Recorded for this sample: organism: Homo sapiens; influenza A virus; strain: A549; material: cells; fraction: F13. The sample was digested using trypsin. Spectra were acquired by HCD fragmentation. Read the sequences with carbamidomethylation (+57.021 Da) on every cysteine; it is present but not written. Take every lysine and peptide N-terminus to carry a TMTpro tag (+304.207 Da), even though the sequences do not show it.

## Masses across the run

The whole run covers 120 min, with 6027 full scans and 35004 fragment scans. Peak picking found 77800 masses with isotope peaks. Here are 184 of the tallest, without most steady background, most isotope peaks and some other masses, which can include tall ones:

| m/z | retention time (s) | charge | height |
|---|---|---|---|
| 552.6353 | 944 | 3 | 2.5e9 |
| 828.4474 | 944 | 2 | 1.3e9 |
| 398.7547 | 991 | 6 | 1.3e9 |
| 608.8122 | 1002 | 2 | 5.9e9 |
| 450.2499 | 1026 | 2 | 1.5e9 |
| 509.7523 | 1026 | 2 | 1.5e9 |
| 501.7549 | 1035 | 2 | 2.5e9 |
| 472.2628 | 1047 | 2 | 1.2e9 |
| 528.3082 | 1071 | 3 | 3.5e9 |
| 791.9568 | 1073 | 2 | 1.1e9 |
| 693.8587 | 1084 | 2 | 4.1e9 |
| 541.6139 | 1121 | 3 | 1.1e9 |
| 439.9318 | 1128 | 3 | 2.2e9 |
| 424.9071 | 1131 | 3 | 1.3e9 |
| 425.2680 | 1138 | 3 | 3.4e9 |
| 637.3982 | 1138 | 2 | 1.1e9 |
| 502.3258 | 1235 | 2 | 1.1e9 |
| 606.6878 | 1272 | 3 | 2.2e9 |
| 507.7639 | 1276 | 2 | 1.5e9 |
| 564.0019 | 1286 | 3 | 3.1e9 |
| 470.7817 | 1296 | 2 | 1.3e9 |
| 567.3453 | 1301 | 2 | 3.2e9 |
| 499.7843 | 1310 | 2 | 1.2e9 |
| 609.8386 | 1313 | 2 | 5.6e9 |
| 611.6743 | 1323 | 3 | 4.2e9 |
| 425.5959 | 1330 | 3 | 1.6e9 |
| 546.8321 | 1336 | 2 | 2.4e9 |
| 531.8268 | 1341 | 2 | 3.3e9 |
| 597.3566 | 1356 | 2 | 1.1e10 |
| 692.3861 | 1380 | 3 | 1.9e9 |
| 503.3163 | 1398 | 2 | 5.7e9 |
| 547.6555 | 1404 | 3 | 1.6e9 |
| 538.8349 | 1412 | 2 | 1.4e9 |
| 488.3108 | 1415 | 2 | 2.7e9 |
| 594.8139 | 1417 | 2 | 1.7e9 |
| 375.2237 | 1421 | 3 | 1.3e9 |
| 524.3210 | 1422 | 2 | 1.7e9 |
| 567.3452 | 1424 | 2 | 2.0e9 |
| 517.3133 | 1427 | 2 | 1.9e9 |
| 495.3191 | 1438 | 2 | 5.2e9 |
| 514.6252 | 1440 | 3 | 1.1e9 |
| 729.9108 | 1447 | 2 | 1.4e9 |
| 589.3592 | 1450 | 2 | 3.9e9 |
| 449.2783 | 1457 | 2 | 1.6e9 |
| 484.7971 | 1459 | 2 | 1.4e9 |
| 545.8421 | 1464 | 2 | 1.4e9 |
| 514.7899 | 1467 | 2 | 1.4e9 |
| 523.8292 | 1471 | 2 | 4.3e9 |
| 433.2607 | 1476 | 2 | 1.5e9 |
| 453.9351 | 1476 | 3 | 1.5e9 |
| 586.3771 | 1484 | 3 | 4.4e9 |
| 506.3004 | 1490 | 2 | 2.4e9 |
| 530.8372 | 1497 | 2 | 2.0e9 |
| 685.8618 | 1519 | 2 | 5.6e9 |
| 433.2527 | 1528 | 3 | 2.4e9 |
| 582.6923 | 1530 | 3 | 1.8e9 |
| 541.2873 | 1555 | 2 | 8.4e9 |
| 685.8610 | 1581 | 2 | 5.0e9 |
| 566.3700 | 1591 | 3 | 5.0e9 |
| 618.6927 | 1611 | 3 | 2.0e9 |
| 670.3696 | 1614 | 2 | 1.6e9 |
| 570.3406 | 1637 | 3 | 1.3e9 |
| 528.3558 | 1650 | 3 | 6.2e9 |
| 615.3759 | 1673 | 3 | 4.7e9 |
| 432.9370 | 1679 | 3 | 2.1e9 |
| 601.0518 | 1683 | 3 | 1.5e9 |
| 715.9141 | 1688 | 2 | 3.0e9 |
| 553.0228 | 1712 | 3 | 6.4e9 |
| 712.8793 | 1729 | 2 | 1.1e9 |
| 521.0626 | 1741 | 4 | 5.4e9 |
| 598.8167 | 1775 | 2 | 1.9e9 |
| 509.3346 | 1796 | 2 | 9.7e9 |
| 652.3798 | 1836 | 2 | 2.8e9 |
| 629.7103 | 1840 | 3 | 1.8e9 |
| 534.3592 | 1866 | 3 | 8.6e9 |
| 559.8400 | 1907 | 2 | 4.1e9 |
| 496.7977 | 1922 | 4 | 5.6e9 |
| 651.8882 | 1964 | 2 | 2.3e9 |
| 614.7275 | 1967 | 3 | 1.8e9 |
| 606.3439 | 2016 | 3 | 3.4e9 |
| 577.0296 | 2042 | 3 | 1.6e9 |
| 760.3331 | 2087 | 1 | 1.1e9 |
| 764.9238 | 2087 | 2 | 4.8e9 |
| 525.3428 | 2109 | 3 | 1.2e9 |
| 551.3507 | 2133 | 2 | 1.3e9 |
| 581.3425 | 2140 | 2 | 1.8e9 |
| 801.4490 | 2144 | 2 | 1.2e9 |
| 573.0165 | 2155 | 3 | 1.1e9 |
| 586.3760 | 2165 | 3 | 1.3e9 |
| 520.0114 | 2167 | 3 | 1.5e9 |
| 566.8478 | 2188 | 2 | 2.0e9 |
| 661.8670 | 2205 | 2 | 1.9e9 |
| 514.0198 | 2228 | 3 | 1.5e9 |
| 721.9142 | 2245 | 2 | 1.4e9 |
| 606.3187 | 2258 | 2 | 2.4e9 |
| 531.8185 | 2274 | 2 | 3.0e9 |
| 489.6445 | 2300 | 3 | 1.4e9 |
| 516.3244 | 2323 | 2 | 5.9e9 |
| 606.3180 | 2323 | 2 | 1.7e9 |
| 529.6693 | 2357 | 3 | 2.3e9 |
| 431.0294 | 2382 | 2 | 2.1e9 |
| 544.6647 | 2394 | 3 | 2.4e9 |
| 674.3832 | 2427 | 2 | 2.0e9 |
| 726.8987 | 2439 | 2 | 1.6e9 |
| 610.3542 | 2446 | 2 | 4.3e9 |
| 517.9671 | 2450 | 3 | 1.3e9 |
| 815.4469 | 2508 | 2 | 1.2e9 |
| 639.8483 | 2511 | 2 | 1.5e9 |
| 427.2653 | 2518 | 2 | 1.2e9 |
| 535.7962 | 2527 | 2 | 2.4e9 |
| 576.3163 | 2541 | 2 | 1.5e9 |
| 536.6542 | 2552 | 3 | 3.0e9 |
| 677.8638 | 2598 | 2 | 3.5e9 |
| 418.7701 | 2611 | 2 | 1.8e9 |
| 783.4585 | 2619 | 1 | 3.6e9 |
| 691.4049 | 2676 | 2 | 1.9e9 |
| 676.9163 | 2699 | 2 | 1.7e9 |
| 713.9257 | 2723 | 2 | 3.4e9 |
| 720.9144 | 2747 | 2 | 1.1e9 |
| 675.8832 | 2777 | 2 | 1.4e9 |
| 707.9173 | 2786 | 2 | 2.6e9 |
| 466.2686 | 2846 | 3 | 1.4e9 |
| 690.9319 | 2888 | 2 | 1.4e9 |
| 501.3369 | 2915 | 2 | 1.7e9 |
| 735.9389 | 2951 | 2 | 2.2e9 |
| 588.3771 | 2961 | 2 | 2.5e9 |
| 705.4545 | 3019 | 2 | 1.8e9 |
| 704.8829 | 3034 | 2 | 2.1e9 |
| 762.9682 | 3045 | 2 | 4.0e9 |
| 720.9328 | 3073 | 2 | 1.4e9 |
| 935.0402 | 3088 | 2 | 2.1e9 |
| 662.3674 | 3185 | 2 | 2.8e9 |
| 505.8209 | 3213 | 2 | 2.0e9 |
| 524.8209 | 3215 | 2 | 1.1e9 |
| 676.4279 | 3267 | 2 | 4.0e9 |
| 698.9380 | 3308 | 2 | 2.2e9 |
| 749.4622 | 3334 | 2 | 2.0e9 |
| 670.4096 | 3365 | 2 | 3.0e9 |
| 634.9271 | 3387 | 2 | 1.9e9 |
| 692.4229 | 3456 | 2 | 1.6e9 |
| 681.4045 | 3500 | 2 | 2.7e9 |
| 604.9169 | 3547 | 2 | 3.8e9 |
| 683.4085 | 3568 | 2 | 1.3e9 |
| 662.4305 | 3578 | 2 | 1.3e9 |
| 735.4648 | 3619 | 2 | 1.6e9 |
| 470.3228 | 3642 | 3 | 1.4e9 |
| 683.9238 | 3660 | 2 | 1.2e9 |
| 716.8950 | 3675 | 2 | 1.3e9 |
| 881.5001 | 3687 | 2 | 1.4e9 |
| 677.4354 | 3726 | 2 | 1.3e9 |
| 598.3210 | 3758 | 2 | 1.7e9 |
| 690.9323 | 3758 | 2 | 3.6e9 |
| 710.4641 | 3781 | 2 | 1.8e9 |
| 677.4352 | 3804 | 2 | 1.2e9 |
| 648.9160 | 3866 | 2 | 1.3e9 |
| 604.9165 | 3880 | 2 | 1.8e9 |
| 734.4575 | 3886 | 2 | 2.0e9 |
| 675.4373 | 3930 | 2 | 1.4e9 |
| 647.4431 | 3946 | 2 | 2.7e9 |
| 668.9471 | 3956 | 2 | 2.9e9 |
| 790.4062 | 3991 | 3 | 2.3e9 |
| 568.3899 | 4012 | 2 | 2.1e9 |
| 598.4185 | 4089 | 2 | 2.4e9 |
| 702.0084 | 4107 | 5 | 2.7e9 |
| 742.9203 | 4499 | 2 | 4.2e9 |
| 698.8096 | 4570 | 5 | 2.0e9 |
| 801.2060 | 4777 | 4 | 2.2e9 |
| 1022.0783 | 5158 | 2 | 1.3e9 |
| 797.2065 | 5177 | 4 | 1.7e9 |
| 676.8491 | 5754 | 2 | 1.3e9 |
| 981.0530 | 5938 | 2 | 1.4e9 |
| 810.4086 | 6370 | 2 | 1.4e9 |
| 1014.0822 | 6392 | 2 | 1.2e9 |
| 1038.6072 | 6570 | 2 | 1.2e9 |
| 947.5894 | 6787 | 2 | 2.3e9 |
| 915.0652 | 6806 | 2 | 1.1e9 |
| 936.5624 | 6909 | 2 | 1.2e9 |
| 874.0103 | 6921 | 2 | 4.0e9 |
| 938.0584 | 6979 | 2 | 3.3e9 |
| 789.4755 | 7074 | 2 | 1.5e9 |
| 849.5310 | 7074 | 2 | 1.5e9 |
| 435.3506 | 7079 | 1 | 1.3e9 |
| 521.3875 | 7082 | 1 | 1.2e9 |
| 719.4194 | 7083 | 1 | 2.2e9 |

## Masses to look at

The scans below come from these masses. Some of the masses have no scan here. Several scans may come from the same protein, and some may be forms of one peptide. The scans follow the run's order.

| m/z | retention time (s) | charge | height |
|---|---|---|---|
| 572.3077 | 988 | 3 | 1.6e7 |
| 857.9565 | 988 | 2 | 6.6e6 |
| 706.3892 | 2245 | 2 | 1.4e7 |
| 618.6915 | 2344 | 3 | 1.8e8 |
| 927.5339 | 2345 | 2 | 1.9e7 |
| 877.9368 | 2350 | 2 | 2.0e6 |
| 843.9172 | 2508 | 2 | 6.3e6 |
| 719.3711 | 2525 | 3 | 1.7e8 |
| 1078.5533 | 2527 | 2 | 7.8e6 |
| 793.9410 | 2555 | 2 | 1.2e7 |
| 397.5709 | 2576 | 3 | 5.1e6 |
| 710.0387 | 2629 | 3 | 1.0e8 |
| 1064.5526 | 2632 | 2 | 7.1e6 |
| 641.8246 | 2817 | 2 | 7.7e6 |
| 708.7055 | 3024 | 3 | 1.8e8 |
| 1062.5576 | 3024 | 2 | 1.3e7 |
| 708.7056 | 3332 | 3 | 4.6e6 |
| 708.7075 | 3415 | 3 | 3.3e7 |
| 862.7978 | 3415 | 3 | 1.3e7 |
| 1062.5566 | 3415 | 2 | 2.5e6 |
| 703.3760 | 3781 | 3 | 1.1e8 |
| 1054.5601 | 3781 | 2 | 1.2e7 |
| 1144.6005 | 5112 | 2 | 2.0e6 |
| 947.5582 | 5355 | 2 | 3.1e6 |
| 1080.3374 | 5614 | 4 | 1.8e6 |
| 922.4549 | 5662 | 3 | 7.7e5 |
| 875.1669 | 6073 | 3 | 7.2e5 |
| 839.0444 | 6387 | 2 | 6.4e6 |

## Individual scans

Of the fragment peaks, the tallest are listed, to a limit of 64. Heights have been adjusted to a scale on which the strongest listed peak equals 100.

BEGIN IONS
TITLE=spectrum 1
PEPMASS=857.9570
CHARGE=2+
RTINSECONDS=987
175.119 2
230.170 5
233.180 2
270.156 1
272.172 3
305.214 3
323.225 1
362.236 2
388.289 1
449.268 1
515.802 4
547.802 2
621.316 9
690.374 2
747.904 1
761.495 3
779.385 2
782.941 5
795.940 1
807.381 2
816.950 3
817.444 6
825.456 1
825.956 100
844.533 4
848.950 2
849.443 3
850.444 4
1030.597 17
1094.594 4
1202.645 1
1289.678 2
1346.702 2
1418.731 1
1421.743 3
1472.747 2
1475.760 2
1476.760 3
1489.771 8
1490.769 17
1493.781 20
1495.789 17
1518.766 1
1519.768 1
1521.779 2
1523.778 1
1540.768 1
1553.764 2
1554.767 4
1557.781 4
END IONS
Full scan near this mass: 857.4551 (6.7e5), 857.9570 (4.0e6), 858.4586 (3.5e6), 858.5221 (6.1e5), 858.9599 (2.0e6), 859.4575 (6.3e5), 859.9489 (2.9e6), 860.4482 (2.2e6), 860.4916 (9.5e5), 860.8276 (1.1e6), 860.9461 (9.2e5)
Fragment assignments:
175.119	y1
272.172	y2
761.495	y4
1094.594	y7
547.802	y7^2+
362.236	b1
449.268	b2
621.316	b4
807.381	b6
844.533	y5-64
1030.597	y7-64
515.802	y7-64^2+
1202.645	y9-64
1289.678	y10-64
1523.778	b10-17
779.385	a6
825.956	prec-64^2+
848.950	prec-18^2+
849.443	prec-17^2+
305.214	cleaved tag
Matches:
  GSGDGEM(ox)GKPR (prob. 90%)

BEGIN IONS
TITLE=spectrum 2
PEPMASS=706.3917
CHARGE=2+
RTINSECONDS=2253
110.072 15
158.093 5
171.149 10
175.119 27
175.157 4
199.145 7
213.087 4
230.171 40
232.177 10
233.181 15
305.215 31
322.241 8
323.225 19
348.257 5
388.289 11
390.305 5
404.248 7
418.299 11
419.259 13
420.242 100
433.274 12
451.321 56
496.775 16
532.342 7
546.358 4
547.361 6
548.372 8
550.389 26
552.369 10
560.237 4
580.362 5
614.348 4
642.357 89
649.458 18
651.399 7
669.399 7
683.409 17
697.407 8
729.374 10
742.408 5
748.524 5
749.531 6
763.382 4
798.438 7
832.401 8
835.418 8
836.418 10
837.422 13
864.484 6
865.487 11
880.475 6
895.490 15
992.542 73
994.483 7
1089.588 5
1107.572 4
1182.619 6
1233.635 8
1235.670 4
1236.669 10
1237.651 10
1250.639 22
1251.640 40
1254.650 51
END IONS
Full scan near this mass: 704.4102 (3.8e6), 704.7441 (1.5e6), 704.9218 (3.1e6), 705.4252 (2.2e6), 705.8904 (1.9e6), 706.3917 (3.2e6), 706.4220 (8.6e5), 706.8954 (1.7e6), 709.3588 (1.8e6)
Fragment assignments:
451.321	y1
552.369	y2
683.409	y3
798.438	y4
895.490	y5
992.542	y6
496.775	y6^2+
420.242	b1
614.348	b3
729.374	b4
305.215	cleaved tag
Matches:
  DPPDMTK (prob. 99%)

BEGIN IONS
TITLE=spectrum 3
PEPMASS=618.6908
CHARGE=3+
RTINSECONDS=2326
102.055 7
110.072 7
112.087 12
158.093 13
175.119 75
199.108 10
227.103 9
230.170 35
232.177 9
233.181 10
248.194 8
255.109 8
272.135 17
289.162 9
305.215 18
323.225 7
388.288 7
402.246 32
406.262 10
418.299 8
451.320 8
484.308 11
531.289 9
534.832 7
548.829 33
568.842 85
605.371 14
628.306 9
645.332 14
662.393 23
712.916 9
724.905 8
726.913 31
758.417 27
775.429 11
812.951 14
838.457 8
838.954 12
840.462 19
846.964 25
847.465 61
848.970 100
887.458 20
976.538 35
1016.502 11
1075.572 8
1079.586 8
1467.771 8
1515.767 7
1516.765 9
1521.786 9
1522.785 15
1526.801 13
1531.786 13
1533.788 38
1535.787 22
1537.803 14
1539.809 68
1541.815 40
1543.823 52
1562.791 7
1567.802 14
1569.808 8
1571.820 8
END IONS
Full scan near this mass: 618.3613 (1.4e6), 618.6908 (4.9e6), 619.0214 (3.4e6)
Fragment assignments:
175.119	y1
289.162	y2
402.246	y3
531.289	y4
645.332	y5
758.417	y6
887.458	y7
1016.502	y8
724.905	y9^2+
406.262	b1
484.308	b3^2+
548.829	b4^2+
605.371	b5^2+
662.393	b6^2+
726.913	b7^2+
158.093	y1-17
272.135	y2-17
628.306	y5-17
102.055	immonium E
112.087	immonium R-17
305.215	cleaved tag
Matches:
  TKEEINELNR (prob. 99%)

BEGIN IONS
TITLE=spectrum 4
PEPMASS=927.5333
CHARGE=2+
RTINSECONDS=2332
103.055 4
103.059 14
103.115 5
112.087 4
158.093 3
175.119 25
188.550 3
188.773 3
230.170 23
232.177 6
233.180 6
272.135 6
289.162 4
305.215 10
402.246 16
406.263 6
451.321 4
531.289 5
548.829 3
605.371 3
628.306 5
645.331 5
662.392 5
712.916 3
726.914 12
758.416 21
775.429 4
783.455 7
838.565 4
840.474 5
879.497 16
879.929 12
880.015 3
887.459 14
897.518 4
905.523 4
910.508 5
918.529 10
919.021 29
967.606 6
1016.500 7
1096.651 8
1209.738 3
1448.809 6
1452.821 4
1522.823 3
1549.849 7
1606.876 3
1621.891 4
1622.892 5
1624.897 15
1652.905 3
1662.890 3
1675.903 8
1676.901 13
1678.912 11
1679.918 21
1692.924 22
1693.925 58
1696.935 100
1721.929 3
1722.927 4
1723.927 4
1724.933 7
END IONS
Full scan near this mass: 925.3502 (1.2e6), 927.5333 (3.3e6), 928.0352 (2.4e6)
Same neutral mass as scan 3, in a different charge state and at about the same time. Recurring here: scan 3's y1, y2, y3, y4, y5, y6, y7 and y8.
Fragment assignments:
175.119	y1
289.162	y2
402.246	y3
531.289	y4
645.331	y5
758.416	y6
887.459	y7
1016.500	y8
1448.809	y9
406.263	b1
838.565	b2
967.606	b3
1096.651	b4
1209.738	b5
605.371	b5^2+
662.392	b6^2+
1452.821	b7
726.914	b7^2+
783.455	b8^2+
840.474	b9^2+
158.093	y1-17
272.135	y2-17
628.306	y5-17
918.529	prec-18^2+
919.021	prec-17^2+
112.087	immonium R-17
305.215	cleaved tag
Matches:
  TKEEINELNR (prob. 99%)

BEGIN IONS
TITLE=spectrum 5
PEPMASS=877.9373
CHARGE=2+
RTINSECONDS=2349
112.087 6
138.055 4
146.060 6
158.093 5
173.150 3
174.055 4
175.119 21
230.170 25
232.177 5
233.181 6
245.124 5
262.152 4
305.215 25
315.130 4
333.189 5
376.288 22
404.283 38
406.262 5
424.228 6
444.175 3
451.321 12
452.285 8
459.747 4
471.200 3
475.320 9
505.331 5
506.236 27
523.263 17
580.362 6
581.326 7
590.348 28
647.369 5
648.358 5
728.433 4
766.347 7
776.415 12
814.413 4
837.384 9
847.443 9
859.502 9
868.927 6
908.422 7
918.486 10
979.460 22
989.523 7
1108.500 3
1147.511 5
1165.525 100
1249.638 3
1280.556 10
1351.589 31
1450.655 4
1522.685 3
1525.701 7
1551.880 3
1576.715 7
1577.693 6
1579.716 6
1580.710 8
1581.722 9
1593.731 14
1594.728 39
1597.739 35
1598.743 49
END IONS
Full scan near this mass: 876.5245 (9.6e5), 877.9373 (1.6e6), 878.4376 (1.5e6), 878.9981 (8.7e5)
Fragment assignments:
175.119	y1
262.152	y2
333.189	y3
523.263	y4
766.347	y7
837.384	y8
908.422	y9
979.460	y10
1108.500	y11
1165.525	y12
1280.556	y13
1351.589	y14
404.283	b1
475.320	b2
590.348	b3
647.369	b4
776.415	b5
847.443	b6
918.486	b7
989.523	b8
158.093	y1-17
245.124	y2-17
506.236	y4-17
1147.511	y12-18
376.288	a1
868.927	prec-18^2+
315.130	internal AGGE
112.087	immonium R-17
305.215	cleaved tag
Matches:
  VADGEAAAGGEW(kyn)ASR (prob. 90%)

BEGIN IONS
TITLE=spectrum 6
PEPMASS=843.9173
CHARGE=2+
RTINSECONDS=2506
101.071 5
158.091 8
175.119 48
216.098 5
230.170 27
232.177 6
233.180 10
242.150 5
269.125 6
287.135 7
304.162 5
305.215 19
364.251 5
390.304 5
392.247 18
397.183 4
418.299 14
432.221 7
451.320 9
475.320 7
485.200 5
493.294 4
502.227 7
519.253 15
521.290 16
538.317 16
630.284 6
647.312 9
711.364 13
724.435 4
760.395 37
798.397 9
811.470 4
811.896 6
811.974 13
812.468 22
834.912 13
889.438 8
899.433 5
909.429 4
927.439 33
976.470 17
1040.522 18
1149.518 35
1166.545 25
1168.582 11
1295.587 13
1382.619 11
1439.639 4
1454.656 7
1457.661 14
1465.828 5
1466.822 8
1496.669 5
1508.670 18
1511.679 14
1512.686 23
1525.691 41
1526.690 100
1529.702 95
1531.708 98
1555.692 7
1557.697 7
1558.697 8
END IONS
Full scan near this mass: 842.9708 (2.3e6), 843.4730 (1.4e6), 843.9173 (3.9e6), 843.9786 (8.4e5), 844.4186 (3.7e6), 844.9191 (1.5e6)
Fragment assignments:
175.119	y1
304.162	y2
432.221	y3
519.253	y4
647.312	y5
760.395	y6
889.438	y7
976.470	y8
1166.545	y9
1295.587	y10
392.247	b1
521.290	b2
711.364	b3
798.397	b4
927.439	b5
1040.522	b6
1168.582	b7
158.091	y1-17
287.135	y2-17
502.227	y4-17
630.284	y5-17
1149.518	y9-17
909.429	b5-18
364.251	a1
493.294	a2
834.912	prec-18^2+
101.071	immonium Q
305.215	cleaved tag
Matches:
  SEW(kyn)SELQSQER (prob. 90%)

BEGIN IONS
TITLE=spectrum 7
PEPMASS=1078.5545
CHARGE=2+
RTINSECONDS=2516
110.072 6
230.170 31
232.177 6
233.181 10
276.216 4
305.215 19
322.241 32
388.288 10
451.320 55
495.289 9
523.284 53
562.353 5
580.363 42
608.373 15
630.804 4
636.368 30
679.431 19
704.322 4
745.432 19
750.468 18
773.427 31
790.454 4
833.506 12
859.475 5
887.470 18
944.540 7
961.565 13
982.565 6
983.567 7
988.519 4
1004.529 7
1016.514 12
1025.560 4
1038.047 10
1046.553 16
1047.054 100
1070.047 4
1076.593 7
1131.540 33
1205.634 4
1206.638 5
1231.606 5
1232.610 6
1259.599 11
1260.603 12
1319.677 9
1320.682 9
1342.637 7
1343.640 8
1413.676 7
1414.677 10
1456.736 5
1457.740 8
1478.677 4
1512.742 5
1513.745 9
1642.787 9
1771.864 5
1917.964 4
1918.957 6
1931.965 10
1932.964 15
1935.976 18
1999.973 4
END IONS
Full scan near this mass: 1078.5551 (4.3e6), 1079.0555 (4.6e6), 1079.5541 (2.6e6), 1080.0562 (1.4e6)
Fragment assignments:
451.320	y1
580.363	y2
679.431	y3
750.468	y4
1025.560	y6
523.284	b1
636.368	b2
773.427	b3
887.470	b4
1016.514	b5
1131.540	b6
1259.599	b7
562.353	y2-18
833.506	y5-64
961.565	y6-64
1076.593	y7-64
1205.634	y8-64
1319.677	y9-64
1456.736	y10-64
1342.637	b8-64
1413.676	b9-64
1512.742	b10-64
495.289	a1
608.373	a2
745.432	a3
859.475	a4
988.519	a5
1231.606	a7
1046.553	prec-64^2+
1070.047	prec-17^2+
110.072	immonium H
305.215	cleaved tag
1206.638	y8-64 iso1
1232.610	a7 iso1
1260.603	b7 iso1
1320.682	y9-64 iso1
1343.640	b8-64 iso1
1414.677	b9-64 iso1
1457.740	y10-64 iso1
1513.745	b10-64 iso1
Matches:
  W(diox)LHNEDQM(ox)AVEK (prob. 90%)

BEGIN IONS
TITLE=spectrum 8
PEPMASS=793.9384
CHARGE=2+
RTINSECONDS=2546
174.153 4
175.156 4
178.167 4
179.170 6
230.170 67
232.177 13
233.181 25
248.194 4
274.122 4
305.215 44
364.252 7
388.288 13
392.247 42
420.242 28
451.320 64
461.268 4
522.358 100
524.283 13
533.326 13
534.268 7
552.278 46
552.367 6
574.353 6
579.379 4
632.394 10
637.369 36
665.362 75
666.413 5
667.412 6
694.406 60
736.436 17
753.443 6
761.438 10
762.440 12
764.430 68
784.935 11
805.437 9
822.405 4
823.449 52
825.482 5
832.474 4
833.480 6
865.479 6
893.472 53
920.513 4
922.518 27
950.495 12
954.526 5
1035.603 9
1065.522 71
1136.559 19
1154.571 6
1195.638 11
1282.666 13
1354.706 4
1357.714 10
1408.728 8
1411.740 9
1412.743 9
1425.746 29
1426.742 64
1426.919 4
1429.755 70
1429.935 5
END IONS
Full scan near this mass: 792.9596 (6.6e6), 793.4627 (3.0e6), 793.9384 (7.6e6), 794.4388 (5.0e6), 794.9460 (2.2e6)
Fragment assignments:
451.320	y1
522.358	y2
694.406	y4
823.449	y5
922.518	y6
1035.603	y7
1195.638	y8
392.247	b1
552.278	b2
665.362	b3
764.430	b4
893.472	b5
950.495	b6
1065.522	b7
1136.559	b8
805.437	y5-18
534.268	b2-18
364.252	a1
524.283	a2
637.369	a3
736.436	a4
865.479	a5
784.935	prec-18^2+
274.122	internal CL
305.215	cleaved tag
Matches:
  SCLVEGDAK (prob. 99%)
Looks chimeric with: DIVEASSQK (2+, m/z 792.96): b2 533.326, y2 579.379, b3 632.394, y3 666.413, y4 753.443, b4 761.438, b5 832.474

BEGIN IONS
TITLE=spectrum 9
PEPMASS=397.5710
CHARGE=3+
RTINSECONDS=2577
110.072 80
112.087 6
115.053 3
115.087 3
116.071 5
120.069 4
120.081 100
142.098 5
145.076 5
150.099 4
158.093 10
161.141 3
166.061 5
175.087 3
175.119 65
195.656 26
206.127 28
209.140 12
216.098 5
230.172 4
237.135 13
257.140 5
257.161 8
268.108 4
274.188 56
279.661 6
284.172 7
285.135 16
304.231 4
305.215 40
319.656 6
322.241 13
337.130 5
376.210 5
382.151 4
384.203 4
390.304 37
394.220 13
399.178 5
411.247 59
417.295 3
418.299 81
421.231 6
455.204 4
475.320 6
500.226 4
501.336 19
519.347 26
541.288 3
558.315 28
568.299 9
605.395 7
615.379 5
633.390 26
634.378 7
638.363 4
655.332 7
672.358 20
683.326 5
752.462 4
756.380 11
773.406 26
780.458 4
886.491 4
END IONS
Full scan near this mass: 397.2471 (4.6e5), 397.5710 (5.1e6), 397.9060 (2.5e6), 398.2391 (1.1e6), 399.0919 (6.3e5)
Fragment assignments:
175.119	y1
274.188	y2
411.247	y3
206.127	y3^2+
558.315	y4
279.661	y4^2+
672.358	y5
773.406	y6
418.299	b1
519.347	b2
633.390	b3
780.458	b4
158.093	y1-17
257.161	y2-17
394.220	y3-17
541.288	y4-17
655.332	y5-17
756.380	y6-17
501.336	b2-18
615.379	b3-18
390.304	a1
605.395	a3
752.462	a4
209.140	internal HV-28
216.098	internal TN
237.135	internal HV
257.140	internal FH-28
285.135	internal FH
384.203	internal FHV
399.178	internal NFH
500.226	internal TNFH
110.072	immonium H
112.087	immonium R-17
120.081	immonium F
305.215	cleaved tag
Matches:
  LTNFHVR (prob. 75%)

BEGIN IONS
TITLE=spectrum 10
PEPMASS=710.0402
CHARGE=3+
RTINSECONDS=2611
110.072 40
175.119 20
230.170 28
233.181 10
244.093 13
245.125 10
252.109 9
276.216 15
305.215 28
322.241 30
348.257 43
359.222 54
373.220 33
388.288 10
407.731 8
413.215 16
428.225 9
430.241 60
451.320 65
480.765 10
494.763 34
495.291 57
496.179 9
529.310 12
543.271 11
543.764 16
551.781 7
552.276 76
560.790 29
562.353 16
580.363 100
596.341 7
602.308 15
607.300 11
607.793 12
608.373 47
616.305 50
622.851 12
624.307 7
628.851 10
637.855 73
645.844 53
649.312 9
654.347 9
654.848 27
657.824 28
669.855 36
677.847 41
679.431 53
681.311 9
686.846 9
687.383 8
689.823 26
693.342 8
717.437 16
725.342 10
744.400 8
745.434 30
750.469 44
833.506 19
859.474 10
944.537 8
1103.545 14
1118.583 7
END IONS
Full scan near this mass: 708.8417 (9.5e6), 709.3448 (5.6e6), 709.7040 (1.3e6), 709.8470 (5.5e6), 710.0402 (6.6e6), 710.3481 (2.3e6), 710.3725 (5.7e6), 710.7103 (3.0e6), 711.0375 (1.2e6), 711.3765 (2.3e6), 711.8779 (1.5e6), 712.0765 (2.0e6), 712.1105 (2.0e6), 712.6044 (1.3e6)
Relative to scan 7, this peptide measures about 28.00 Da lighter. The peaks in common include that scan's y1, y2, y3 and y4. Moved by the same mass: scan 7's b1 to 495.291, b2 to 608.373, b3 to 745.434, b4 to 859.474, b6 to 1103.545.
Fragment assignments:
451.320	y1
580.363	y2
679.431	y3
750.469	y4
495.291	b1
608.373	b2
745.434	b3
373.220	b3^2+
859.474	b4
430.241	b4^2+
494.763	b5^2+
1103.545	b6
552.276	b6^2+
616.305	b7^2+
689.823	b8^2+
725.342	b9^2+
562.353	y2-18
833.506	y5-64
543.271	b6-18^2+
543.764	b6-17^2+
607.300	b7-18^2+
607.793	b7-17^2+
681.311	b8-17^2+
717.437	a3
244.093	internal NE
252.109	internal HN
496.179	internal HNED
110.072	immonium H
305.215	cleaved tag
Matches:
  W(kyn)LHNEDQM(ox)AVEK (prob. 90%)

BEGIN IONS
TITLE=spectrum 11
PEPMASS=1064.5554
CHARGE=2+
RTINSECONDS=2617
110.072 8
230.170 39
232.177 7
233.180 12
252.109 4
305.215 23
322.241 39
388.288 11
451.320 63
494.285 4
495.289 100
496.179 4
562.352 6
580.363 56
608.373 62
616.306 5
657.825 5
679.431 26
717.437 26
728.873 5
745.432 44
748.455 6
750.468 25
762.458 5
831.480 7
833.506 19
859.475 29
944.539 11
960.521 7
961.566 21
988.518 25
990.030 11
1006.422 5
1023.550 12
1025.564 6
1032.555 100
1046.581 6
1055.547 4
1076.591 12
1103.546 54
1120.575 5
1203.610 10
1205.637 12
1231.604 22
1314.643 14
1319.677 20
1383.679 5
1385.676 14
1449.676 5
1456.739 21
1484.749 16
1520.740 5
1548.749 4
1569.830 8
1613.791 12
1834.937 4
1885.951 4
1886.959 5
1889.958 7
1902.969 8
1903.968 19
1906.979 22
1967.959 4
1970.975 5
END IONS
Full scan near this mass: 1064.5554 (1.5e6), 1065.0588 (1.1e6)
Same neutral mass as scan 10, in a different charge state and at about the same time. Recurring here: scan 10's b3, b4, b6, b7^2+, y1, y2, y3 and y4.
Fragment assignments:
451.320	y1
580.363	y2
679.431	y3
750.468	y4
1025.564	y6
1383.679	y9
1520.740	y10
495.289	b1
608.373	b2
745.432	b3
859.475	b4
988.518	b5
1103.546	b6
1231.604	b7
616.306	b7^2+
1449.676	b9
1548.749	b10
562.352	y2-18
833.506	y5-64
961.566	y6-64
1076.591	y7-64
1205.637	y8-64
1319.677	y9-64
1456.739	y10-64
1569.830	y11-64
1314.643	b8-64
1385.676	b9-64
1484.749	b10-64
1613.791	b11-64
717.437	a3
831.480	a4
960.521	a5
1203.610	a7
1032.555	prec-64^2+
1055.547	prec-18^2+
252.109	internal HN
496.179	internal HNED
110.072	immonium H
305.215	cleaved tag
Matches:
  W(kyn)LHNEDQM(ox)AVEK (prob. 90%)

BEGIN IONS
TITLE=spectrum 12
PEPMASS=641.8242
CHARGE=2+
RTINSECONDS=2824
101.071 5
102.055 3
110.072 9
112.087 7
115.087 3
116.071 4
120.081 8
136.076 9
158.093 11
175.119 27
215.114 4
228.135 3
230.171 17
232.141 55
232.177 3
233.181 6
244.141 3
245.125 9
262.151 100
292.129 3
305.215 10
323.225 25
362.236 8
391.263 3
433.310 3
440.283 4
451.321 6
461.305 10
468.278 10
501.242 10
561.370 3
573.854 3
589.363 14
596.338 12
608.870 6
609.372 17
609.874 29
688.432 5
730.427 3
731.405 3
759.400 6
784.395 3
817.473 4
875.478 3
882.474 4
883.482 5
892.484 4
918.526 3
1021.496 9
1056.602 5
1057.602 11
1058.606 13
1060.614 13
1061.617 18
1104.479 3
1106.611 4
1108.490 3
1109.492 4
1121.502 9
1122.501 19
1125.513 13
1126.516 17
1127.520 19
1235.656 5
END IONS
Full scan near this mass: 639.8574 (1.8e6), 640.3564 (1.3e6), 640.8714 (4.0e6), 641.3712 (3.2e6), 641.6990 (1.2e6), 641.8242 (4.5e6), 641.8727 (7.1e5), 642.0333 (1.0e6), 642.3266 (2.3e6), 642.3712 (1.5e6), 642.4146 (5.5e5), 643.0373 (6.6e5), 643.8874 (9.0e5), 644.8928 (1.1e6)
Fragment assignments:
175.119	y1
262.151	y2
468.278	b1
596.338	b2
759.400	b3
1021.496	b5
158.093	y1-17
244.141	y2-18
245.125	y2-17
440.283	a1
731.405	a3
101.071	immonium Q
112.087	immonium R-17
120.081	immonium F
136.076	immonium Y
305.215	cleaved tag
Matches:
  YQYFDSR (prob. 99%)

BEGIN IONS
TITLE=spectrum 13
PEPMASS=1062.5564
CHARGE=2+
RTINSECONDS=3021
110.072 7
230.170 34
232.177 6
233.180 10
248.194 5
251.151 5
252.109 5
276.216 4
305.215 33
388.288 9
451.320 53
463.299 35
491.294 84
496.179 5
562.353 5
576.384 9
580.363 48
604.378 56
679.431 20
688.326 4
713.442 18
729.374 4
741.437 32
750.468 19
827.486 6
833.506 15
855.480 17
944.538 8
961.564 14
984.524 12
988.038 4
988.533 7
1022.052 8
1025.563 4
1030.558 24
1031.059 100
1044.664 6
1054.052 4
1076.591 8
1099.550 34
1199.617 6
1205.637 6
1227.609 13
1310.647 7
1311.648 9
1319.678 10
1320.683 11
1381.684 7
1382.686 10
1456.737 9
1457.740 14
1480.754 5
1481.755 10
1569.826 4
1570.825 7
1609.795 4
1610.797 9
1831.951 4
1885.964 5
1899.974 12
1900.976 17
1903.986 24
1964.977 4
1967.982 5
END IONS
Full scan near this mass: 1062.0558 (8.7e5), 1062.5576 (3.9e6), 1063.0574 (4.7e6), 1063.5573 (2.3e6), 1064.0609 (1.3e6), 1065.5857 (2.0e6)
Against scan 11, the neutral mass is about 4.00 Da lighter. Shared peaks include scan 11's y1, y2, y3, y4 and y6. Shifted by that mass: that scan's b1 to 491.294, b2 to 604.378, b3 to 741.437, b4 to 855.480, b5 to 984.524.
Fragment assignments:
451.320	y1
580.363	y2
679.431	y3
750.468	y4
1025.563	y6
491.294	b1
604.378	b2
741.437	b3
855.480	b4
984.524	b5
1099.550	b6
1227.609	b7
562.353	y2-18
833.506	y5-64
961.564	y6-64
1076.591	y7-64
1205.637	y8-64
1319.678	y9-64
1456.737	y10-64
1569.826	y11-64
1310.647	b8-64
1381.684	b9-64
1480.754	b10-64
1609.795	b11-64
463.299	a1
576.384	a2
713.442	a3
827.486	a4
1199.617	a7
1030.558	prec-64^2+
1054.052	prec-17^2+
251.151	internal LH
252.109	internal HN
496.179	internal HNED
110.072	immonium H
305.215	cleaved tag
1311.648	b8-64 iso1
1320.683	y9-64 iso1
1382.686	b9-64 iso1
1457.740	y10-64 iso1
1570.825	y11-64 iso1
Matches:
  WLHNEDQM(ox)AVEK (prob. 99%)

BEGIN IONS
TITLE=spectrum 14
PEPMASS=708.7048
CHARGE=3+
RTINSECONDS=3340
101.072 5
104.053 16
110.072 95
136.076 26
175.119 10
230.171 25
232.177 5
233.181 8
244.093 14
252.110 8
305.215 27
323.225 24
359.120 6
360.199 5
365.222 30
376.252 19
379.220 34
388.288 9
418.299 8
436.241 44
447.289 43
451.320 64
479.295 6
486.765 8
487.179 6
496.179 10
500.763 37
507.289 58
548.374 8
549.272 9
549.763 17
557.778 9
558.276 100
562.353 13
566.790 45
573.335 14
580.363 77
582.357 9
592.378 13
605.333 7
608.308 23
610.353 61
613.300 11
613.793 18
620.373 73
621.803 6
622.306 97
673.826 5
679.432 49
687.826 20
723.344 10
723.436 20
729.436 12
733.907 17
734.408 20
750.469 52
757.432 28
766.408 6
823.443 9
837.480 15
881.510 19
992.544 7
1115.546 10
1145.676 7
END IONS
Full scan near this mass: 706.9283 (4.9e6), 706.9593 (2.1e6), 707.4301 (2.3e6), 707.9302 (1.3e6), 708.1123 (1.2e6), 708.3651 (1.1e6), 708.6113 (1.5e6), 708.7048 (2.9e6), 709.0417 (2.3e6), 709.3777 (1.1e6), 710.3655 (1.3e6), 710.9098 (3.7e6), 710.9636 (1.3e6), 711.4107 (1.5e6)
Same neutral mass as scan 13, in a different charge state, but 5 min later. A modification may sit on another residue here, which would move the fragments between the two sites. The peaks in common include that scan's y1, y2, y3 and y4.
Fragment assignments:
451.320	y1
580.363	y2
679.432	y3
750.469	y4
881.510	y5
507.289	b1
620.373	b2
757.432	b3
379.220	b3^2+
436.241	b4^2+
500.763	b5^2+
1115.546	b6
558.276	b6^2+
622.306	b7^2+
687.826	b8^2+
723.344	b9^2+
562.353	y2-18
992.544	y6-17
549.272	b6-18^2+
549.763	b6-17^2+
613.300	b7-18^2+
613.793	b7-17^2+
479.295	a1
592.378	a2
729.436	a3
244.093	internal NE
252.110	internal HN
359.120	internal NED
487.179	internal NEDQ
496.179	internal HNED
101.072	immonium Q
104.053	immonium M
110.072	immonium H
305.215	cleaved tag
Matches:
  W(ox)LHNEDQMAVEK (prob. 90%)

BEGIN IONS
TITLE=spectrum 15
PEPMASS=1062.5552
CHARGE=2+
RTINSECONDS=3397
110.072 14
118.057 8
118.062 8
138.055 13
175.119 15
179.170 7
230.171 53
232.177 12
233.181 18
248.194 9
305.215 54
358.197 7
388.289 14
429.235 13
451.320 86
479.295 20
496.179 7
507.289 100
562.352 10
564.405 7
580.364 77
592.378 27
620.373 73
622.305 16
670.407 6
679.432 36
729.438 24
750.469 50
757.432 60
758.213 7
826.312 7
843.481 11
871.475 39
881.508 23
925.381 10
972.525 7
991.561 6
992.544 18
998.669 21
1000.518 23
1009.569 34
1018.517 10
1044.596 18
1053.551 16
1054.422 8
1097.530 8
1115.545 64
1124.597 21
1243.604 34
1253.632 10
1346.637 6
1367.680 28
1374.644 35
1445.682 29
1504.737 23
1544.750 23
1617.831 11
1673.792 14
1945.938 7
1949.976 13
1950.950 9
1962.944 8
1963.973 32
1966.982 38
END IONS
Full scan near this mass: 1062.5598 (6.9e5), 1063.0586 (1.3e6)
Same precursor as scan 13, but 6 min later. A modification may sit on another residue here, which would move the fragments between the two sites. The peaks in common include scan 13's y1, y2, y3 and y4.
Fragment assignments:
451.320	y1
580.364	y2
679.432	y3
750.469	y4
881.508	y5
1009.569	y6
1124.597	y7
1253.632	y8
1367.680	y9
1504.737	y10
1617.831	y11
507.289	b1
620.373	b2
757.432	b3
871.475	b4
1000.518	b5
1115.545	b6
1243.604	b7
622.305	b7^2+
1374.644	b8
1445.682	b9
1544.750	b10
1673.792	b11
562.352	y2-18
991.561	y6-18
992.544	y6-17
1097.530	b6-18
479.295	a1
592.378	a2
729.438	a3
843.481	a4
972.525	a5
1053.551	prec-18^2+
496.179	internal HNED
110.072	immonium H
305.215	cleaved tag
Matches:
  W(ox)LHNEDQMAVEK (prob. 90%)

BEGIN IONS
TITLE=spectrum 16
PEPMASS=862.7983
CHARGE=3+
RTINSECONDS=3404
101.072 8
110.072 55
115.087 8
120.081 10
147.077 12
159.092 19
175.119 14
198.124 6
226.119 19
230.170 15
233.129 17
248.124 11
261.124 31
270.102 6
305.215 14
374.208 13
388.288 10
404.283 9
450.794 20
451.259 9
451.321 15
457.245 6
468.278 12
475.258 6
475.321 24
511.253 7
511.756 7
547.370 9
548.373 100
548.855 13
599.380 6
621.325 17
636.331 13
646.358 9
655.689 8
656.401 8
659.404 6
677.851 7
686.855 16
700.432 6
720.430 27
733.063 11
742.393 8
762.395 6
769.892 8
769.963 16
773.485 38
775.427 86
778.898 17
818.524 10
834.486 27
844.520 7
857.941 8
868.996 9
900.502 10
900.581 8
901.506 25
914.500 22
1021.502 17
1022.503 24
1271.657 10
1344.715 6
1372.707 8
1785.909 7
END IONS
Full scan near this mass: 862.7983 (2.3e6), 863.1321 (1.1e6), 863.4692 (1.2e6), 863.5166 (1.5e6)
Fragment assignments:
451.321	y1
548.373	y2
773.485	y4
844.520	y5
901.506	b5
451.259	b5^2+
1271.657	b9
636.331	b9^2+
1372.707	b10
686.855	b10^2+
778.898	b12^2+
742.393	y11-18^2+
677.851	b10-18^2+
769.892	b12-18^2+
1344.715	a10
101.072	immonium Q
159.092	immonium W
305.215	cleaved tag
Matches:
  RPEVDSPGETPSWAPQPK (prob. 90%)

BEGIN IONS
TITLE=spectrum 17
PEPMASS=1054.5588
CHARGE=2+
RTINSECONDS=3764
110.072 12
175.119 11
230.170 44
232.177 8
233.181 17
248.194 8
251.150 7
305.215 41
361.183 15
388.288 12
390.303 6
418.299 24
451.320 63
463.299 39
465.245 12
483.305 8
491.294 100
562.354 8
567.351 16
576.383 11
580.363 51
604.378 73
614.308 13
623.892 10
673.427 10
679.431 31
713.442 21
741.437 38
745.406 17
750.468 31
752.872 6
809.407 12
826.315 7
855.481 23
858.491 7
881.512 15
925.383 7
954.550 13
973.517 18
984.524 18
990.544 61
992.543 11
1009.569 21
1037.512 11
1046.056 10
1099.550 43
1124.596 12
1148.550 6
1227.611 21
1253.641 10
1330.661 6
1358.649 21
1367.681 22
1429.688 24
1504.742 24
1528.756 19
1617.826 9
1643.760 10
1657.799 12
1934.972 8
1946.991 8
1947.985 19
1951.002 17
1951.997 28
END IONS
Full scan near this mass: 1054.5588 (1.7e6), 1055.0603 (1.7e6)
Against scan 14, this peptide measures about 15.99 Da lighter. Shared peaks include that scan's y1, y2, y3, y4 and y5. Shifted by that mass, divided by the ion's charge: that scan's b1 to 491.294, b2 to 604.378, b3 to 741.437, b6 to 1099.550, b7^2+ to 614.308.
Fragment assignments:
451.320	y1
580.363	y2
679.431	y3
750.468	y4
881.512	y5
1009.569	y6
1124.596	y7
1253.641	y8
1367.681	y9
1504.742	y10
752.872	y10^2+
1617.826	y11
491.294	b1
604.378	b2
741.437	b3
855.481	b4
984.524	b5
1099.550	b6
1227.611	b7
614.308	b7^2+
1358.649	b8
1429.688	b9
1528.756	b10
1657.799	b11
562.354	y2-18
992.543	y6-17
463.299	a1
576.383	a2
713.442	a3
1330.661	a8
251.150	internal LH
110.072	immonium H
305.215	cleaved tag
Matches:
  WLHNEDQMAVEK (prob. 99%)

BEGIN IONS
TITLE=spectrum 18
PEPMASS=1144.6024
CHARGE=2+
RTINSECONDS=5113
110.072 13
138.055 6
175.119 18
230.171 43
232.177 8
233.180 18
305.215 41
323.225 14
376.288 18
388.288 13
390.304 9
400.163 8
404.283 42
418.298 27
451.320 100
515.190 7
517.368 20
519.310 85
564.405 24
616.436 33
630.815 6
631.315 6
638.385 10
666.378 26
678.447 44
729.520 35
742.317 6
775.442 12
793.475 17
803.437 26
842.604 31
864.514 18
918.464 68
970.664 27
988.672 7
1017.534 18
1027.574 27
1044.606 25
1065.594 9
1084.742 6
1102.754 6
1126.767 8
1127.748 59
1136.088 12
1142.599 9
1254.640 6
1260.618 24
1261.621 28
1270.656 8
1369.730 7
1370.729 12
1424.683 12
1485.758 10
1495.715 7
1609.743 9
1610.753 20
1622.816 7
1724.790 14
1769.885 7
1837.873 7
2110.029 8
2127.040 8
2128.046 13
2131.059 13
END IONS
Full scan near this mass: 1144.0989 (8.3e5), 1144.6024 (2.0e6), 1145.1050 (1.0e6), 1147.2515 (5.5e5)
Fragment assignments:
451.320	y1
564.405	y2
678.447	y3
793.475	y4
864.514	y5
1027.574	y6
1142.599	y7
1270.656	y8
1369.730	y9
404.283	b1
519.310	b2
666.378	b3
803.437	b4
918.464	b5
1017.534	b6
1260.618	b8
630.815	b8^2+
1609.743	b11
376.288	a1
638.385	a3
775.442	a4
400.163	internal DFH
515.190	internal DFHD
110.072	immonium H
305.215	cleaved tag
631.315	b8^2+ iso1
1261.621	b8 iso1
1370.729	y9 iso1
1610.753	b11 iso1
Matches:
  VDFHDVQDYADNIK with an M+1 precursor (prob. 99%)

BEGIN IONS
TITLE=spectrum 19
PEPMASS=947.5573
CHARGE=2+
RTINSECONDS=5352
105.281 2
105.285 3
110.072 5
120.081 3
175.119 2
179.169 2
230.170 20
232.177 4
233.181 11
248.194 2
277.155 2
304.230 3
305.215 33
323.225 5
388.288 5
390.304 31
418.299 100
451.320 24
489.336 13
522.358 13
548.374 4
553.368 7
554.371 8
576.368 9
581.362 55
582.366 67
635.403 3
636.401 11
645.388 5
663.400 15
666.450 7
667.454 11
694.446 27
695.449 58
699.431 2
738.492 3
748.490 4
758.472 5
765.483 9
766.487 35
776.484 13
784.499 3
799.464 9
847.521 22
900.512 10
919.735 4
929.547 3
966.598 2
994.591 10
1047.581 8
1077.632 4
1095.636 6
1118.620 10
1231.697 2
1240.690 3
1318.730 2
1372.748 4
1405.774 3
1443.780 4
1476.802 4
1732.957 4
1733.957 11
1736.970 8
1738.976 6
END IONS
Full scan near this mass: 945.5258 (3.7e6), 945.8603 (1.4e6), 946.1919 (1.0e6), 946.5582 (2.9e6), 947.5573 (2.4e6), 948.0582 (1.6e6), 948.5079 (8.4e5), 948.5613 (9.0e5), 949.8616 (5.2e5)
Fragment assignments:
451.320	y1
522.358	y2
636.401	y3
799.464	y4
900.512	y5
1047.581	y6
1118.620	y7
1231.697	y8
1318.730	y9
1405.774	y10
1476.802	y11
418.299	b1
489.336	b2
576.368	b3
663.400	b4
776.484	b5
847.521	b6
994.591	b7
1095.636	b8
1372.748	b10
1443.780	b11
645.388	b4-18
758.472	b5-18
1077.632	b8-18
1240.690	b9-18
390.304	a1
548.374	a3
635.403	a4
748.490	a5
966.598	a7
120.081	immonium F
305.215	cleaved tag
Matches:
  LASSIAFTYNAK (prob. 90%)

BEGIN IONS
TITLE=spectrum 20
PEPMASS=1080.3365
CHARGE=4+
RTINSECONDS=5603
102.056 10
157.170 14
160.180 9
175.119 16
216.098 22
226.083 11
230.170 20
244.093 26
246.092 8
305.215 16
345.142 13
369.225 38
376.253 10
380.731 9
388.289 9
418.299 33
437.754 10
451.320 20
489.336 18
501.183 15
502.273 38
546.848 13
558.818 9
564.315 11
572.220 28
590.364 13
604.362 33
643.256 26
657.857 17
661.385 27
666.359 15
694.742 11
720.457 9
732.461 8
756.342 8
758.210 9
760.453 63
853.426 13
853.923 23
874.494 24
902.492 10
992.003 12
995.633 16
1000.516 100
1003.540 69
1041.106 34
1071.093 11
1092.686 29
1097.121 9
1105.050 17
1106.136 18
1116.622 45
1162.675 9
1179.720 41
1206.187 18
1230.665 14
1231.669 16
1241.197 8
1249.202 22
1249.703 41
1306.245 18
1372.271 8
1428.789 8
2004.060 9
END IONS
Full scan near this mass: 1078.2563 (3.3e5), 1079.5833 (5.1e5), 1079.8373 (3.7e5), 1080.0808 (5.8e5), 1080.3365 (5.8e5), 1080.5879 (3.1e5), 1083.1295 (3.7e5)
Fragment assignments:
175.119	y1
369.225	y3
995.633	y6
1092.686	y7
546.848	y7^2+
1179.720	y8
590.364	y8^2+
1041.106	y13^2+
1249.202	y17^2+
418.299	b1
489.336	b2
604.362	b3
661.385	b4
760.453	b5
874.494	b6
1003.540	b7
1116.622	b8
1230.665	b9
1097.121	y14-17^2+
732.461	a5
216.098	internal NT
226.083	internal NE-18
244.093	internal NE
345.142	internal NTE
902.492	internal PEKQD
102.056	immonium E
305.215	cleaved tag
1231.669	b9 iso1
1249.703	y17^2+ iso1
Matches:
  IADGVNEINTENM(ox)VSSIEPEKQDSPPPKPPR with an M+1 precursor (prob. 85%)
  IADGVNEINTEN(deam)M(ox)VSSIEPEKQDSPPPKPPR (prob. 5%)

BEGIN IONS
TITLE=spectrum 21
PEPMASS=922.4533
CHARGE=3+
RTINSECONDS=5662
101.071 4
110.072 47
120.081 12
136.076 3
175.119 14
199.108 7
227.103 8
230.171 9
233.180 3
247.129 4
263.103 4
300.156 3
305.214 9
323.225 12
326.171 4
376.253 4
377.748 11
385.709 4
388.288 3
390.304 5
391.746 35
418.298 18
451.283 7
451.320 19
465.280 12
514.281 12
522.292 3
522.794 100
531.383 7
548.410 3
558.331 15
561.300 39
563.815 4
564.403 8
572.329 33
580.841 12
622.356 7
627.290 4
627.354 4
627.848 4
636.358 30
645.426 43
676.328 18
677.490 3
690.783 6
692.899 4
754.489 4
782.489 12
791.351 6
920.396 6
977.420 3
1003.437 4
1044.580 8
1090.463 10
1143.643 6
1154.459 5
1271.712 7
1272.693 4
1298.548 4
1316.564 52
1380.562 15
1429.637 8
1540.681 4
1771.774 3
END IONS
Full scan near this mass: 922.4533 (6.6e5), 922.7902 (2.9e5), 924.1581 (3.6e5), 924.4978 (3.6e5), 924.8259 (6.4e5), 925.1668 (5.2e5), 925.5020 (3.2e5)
Fragment assignments:
175.119	y1
561.300	y5
676.328	y6
791.351	y7
920.396	y8
1154.459	y10
1380.562	y12
690.783	y12^2+
418.298	b1
531.383	b2
645.426	b3
782.489	b4
391.746	b4^2+
465.280	b5^2+
1044.580	b6
522.794	b6^2+
1143.643	b7
572.329	b7^2+
1271.712	b8
636.358	b8^2+
692.899	b9^2+
1003.437	y9-64
1090.463	y10-64
1316.564	y12-64
1429.637	y13-64
514.281	b6-17^2+
563.815	b7-17^2+
627.354	b8-18^2+
627.848	b8-17^2+
390.304	a1
754.489	a4
199.108	internal PE-28
227.103	internal PE
263.103	internal FD
101.071	immonium Q
110.072	immonium H
120.081	immonium F
305.214	cleaved tag
Matches:
  ILNHFDVQLPESM(ox)EDDGLSER with an M+1 precursor (prob. 99%)

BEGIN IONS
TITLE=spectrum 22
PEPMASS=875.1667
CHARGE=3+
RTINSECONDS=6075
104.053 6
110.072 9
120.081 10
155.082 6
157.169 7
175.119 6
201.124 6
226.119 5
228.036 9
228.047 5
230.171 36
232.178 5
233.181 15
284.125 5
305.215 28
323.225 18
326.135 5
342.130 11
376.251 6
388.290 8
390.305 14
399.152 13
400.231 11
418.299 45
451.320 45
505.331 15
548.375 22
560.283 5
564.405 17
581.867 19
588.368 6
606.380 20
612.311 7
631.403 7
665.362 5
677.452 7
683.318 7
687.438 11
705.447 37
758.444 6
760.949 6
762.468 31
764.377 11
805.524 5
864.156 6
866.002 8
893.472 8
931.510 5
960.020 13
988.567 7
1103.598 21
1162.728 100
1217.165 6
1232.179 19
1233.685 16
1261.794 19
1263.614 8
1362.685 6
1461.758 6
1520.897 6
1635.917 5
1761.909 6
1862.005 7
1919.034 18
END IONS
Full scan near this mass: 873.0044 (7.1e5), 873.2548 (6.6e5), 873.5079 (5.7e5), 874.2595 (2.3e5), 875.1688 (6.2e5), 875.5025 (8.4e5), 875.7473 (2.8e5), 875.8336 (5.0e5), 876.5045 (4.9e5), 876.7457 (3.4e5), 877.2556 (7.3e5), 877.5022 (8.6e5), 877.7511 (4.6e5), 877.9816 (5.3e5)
Fragment assignments:
451.320	y1
548.375	y2
805.524	y4
1162.728	y7
581.867	y7^2+
1261.794	y8
631.403	y8^2+
1520.897	y10
760.949	y10^2+
1635.917	y11
1862.005	y13
931.510	y13^2+
1919.034	y14
960.020	y14^2+
418.299	b1
505.331	b2
606.380	b3
705.447	b4
762.468	b5
988.567	b7
1103.598	b8
1263.614	b9
1362.685	b10
1461.758	b11
588.368	b3-18
687.438	b4-18
390.305	a1
677.452	a4
155.082	internal GP
201.124	internal TV
284.125	internal GPE
342.130	internal PED
399.152	internal GPED
120.081	immonium F
305.215	cleaved tag
Matches:
  ISTVGPEDCVVPFLTRPK (prob. 99%)

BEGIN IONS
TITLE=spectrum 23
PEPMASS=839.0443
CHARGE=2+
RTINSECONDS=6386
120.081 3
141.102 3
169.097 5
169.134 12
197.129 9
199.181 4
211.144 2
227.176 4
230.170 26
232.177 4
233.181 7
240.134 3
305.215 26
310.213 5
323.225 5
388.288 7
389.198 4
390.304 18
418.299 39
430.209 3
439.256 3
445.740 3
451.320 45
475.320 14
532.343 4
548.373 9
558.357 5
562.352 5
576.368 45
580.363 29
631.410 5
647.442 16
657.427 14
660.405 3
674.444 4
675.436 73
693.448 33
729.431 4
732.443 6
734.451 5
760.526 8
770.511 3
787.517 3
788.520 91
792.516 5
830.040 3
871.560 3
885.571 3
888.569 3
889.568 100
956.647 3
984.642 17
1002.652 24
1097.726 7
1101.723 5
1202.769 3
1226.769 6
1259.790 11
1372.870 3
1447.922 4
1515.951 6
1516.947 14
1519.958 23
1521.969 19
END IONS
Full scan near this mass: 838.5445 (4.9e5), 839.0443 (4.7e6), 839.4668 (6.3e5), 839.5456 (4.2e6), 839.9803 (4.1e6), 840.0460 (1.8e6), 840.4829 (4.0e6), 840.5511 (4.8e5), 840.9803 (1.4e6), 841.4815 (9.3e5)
Fragment assignments:
451.320	y1
580.363	y2
693.448	y3
792.516	y4
889.568	y5
1002.652	y6
1101.723	y7
1202.769	y8
1259.790	y9
418.299	b1
475.320	b2
576.368	b3
675.436	b4
788.520	b5
885.571	b6
984.642	b7
1097.726	b8
1226.769	b9
562.352	y2-18
871.560	y5-18
558.357	b3-18
657.427	b4-18
770.511	b5-18
390.304	a1
548.373	a3
647.442	a4
760.526	a5
956.647	a7
830.040	prec-18^2+
169.134	internal PV-28
197.129	internal PV
211.144	internal LP
310.213	internal VLP
439.256	internal PVIE
305.215	cleaved tag
Matches:
  LGTVLPVIEK (prob. 99%)

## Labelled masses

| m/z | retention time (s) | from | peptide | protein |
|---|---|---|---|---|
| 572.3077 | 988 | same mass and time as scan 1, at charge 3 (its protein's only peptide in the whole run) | GSGDGEM(ox)GKPR | GMDS (rests on one peptide) |
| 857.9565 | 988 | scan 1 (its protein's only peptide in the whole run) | GSGDGEM(ox)GKPR | GMDS (rests on one peptide) |
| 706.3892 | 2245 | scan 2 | DPPDMTK | KIAA1671 |
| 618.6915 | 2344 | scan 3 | TKEEINELNR | KRT83 (or a close relative), a contaminant |
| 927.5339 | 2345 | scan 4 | TKEEINELNR | KRT83 (or a close relative), a contaminant |
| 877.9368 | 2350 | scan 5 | VADGEAAAGGEW(kyn)ASR | KIAA1671 |
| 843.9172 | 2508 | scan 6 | SEW(kyn)SELQSQER | PTPN12 |
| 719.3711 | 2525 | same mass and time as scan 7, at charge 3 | W(diox)LHNEDQM(ox)AVEK | TALDO1 |
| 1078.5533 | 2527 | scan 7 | W(diox)LHNEDQM(ox)AVEK | TALDO1 |
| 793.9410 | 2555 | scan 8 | SCLVEGDAK | PTPN12 |
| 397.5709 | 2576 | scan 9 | LTNFHVR (uncertain) | - |
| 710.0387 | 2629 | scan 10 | W(kyn)LHNEDQM(ox)AVEK | TALDO1 |
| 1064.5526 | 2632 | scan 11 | W(kyn)LHNEDQM(ox)AVEK | TALDO1 |
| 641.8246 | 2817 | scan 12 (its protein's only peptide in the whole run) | YQYFDSR | TMEM18 (rests on one peptide) |
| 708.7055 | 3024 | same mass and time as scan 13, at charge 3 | WLHNEDQM(ox)AVEK | TALDO1 |
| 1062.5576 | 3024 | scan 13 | WLHNEDQM(ox)AVEK | TALDO1 |
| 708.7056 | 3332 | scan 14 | W(ox)LHNEDQMAVEK | TALDO1 |
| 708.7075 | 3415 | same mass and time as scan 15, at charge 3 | W(ox)LHNEDQMAVEK | TALDO1 |
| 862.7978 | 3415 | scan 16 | RPEVDSPGETPSWAPQPK | KIAA1671 |
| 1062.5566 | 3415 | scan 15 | W(ox)LHNEDQMAVEK | TALDO1 |
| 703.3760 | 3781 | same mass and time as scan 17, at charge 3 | WLHNEDQMAVEK | TALDO1 |
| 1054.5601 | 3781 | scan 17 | WLHNEDQMAVEK | TALDO1 |
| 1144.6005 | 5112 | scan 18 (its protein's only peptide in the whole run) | VDFHDVQDYADNIK with an M+1 precursor | RAB24 (rests on one peptide) |
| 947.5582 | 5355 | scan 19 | LASSIAFTYNAK | NBEA |
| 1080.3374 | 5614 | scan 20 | IADGVNEINTENM(ox)VSSIEPEKQDSPPPKPPR with an M+1 precursor | PTPN12 |
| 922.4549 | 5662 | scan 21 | ILNHFDVQLPESM(ox)EDDGLSER with an M+1 precursor | UTP20 |
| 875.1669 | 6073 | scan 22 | ISTVGPEDCVVPFLTRPK | MARS1 |
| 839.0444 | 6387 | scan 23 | LGTVLPVIEK | UTP20 |

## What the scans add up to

- Scans 2, 5 and 16: 3 peptides of Uncharacterized protein KIAA1671 (KIAA1671, Q9BY89). These scans cover residues 420-434, 661-667 and 1739-1756 of its 1806 residues.
- Scans 6, 8 and 20: 3 peptides of Tyrosine-protein phosphatase non-receptor type 12 (PTPN12, Q05209). These scans cover residues 309-339, 342-350 and 697-707 of its 780 residues.
- Scans 21 and 23: 2 peptides of Small subunit processome component 20 homolog (UTP20, O75691). These scans cover residues 652-672 and 2403-2412 of its 2785 residues.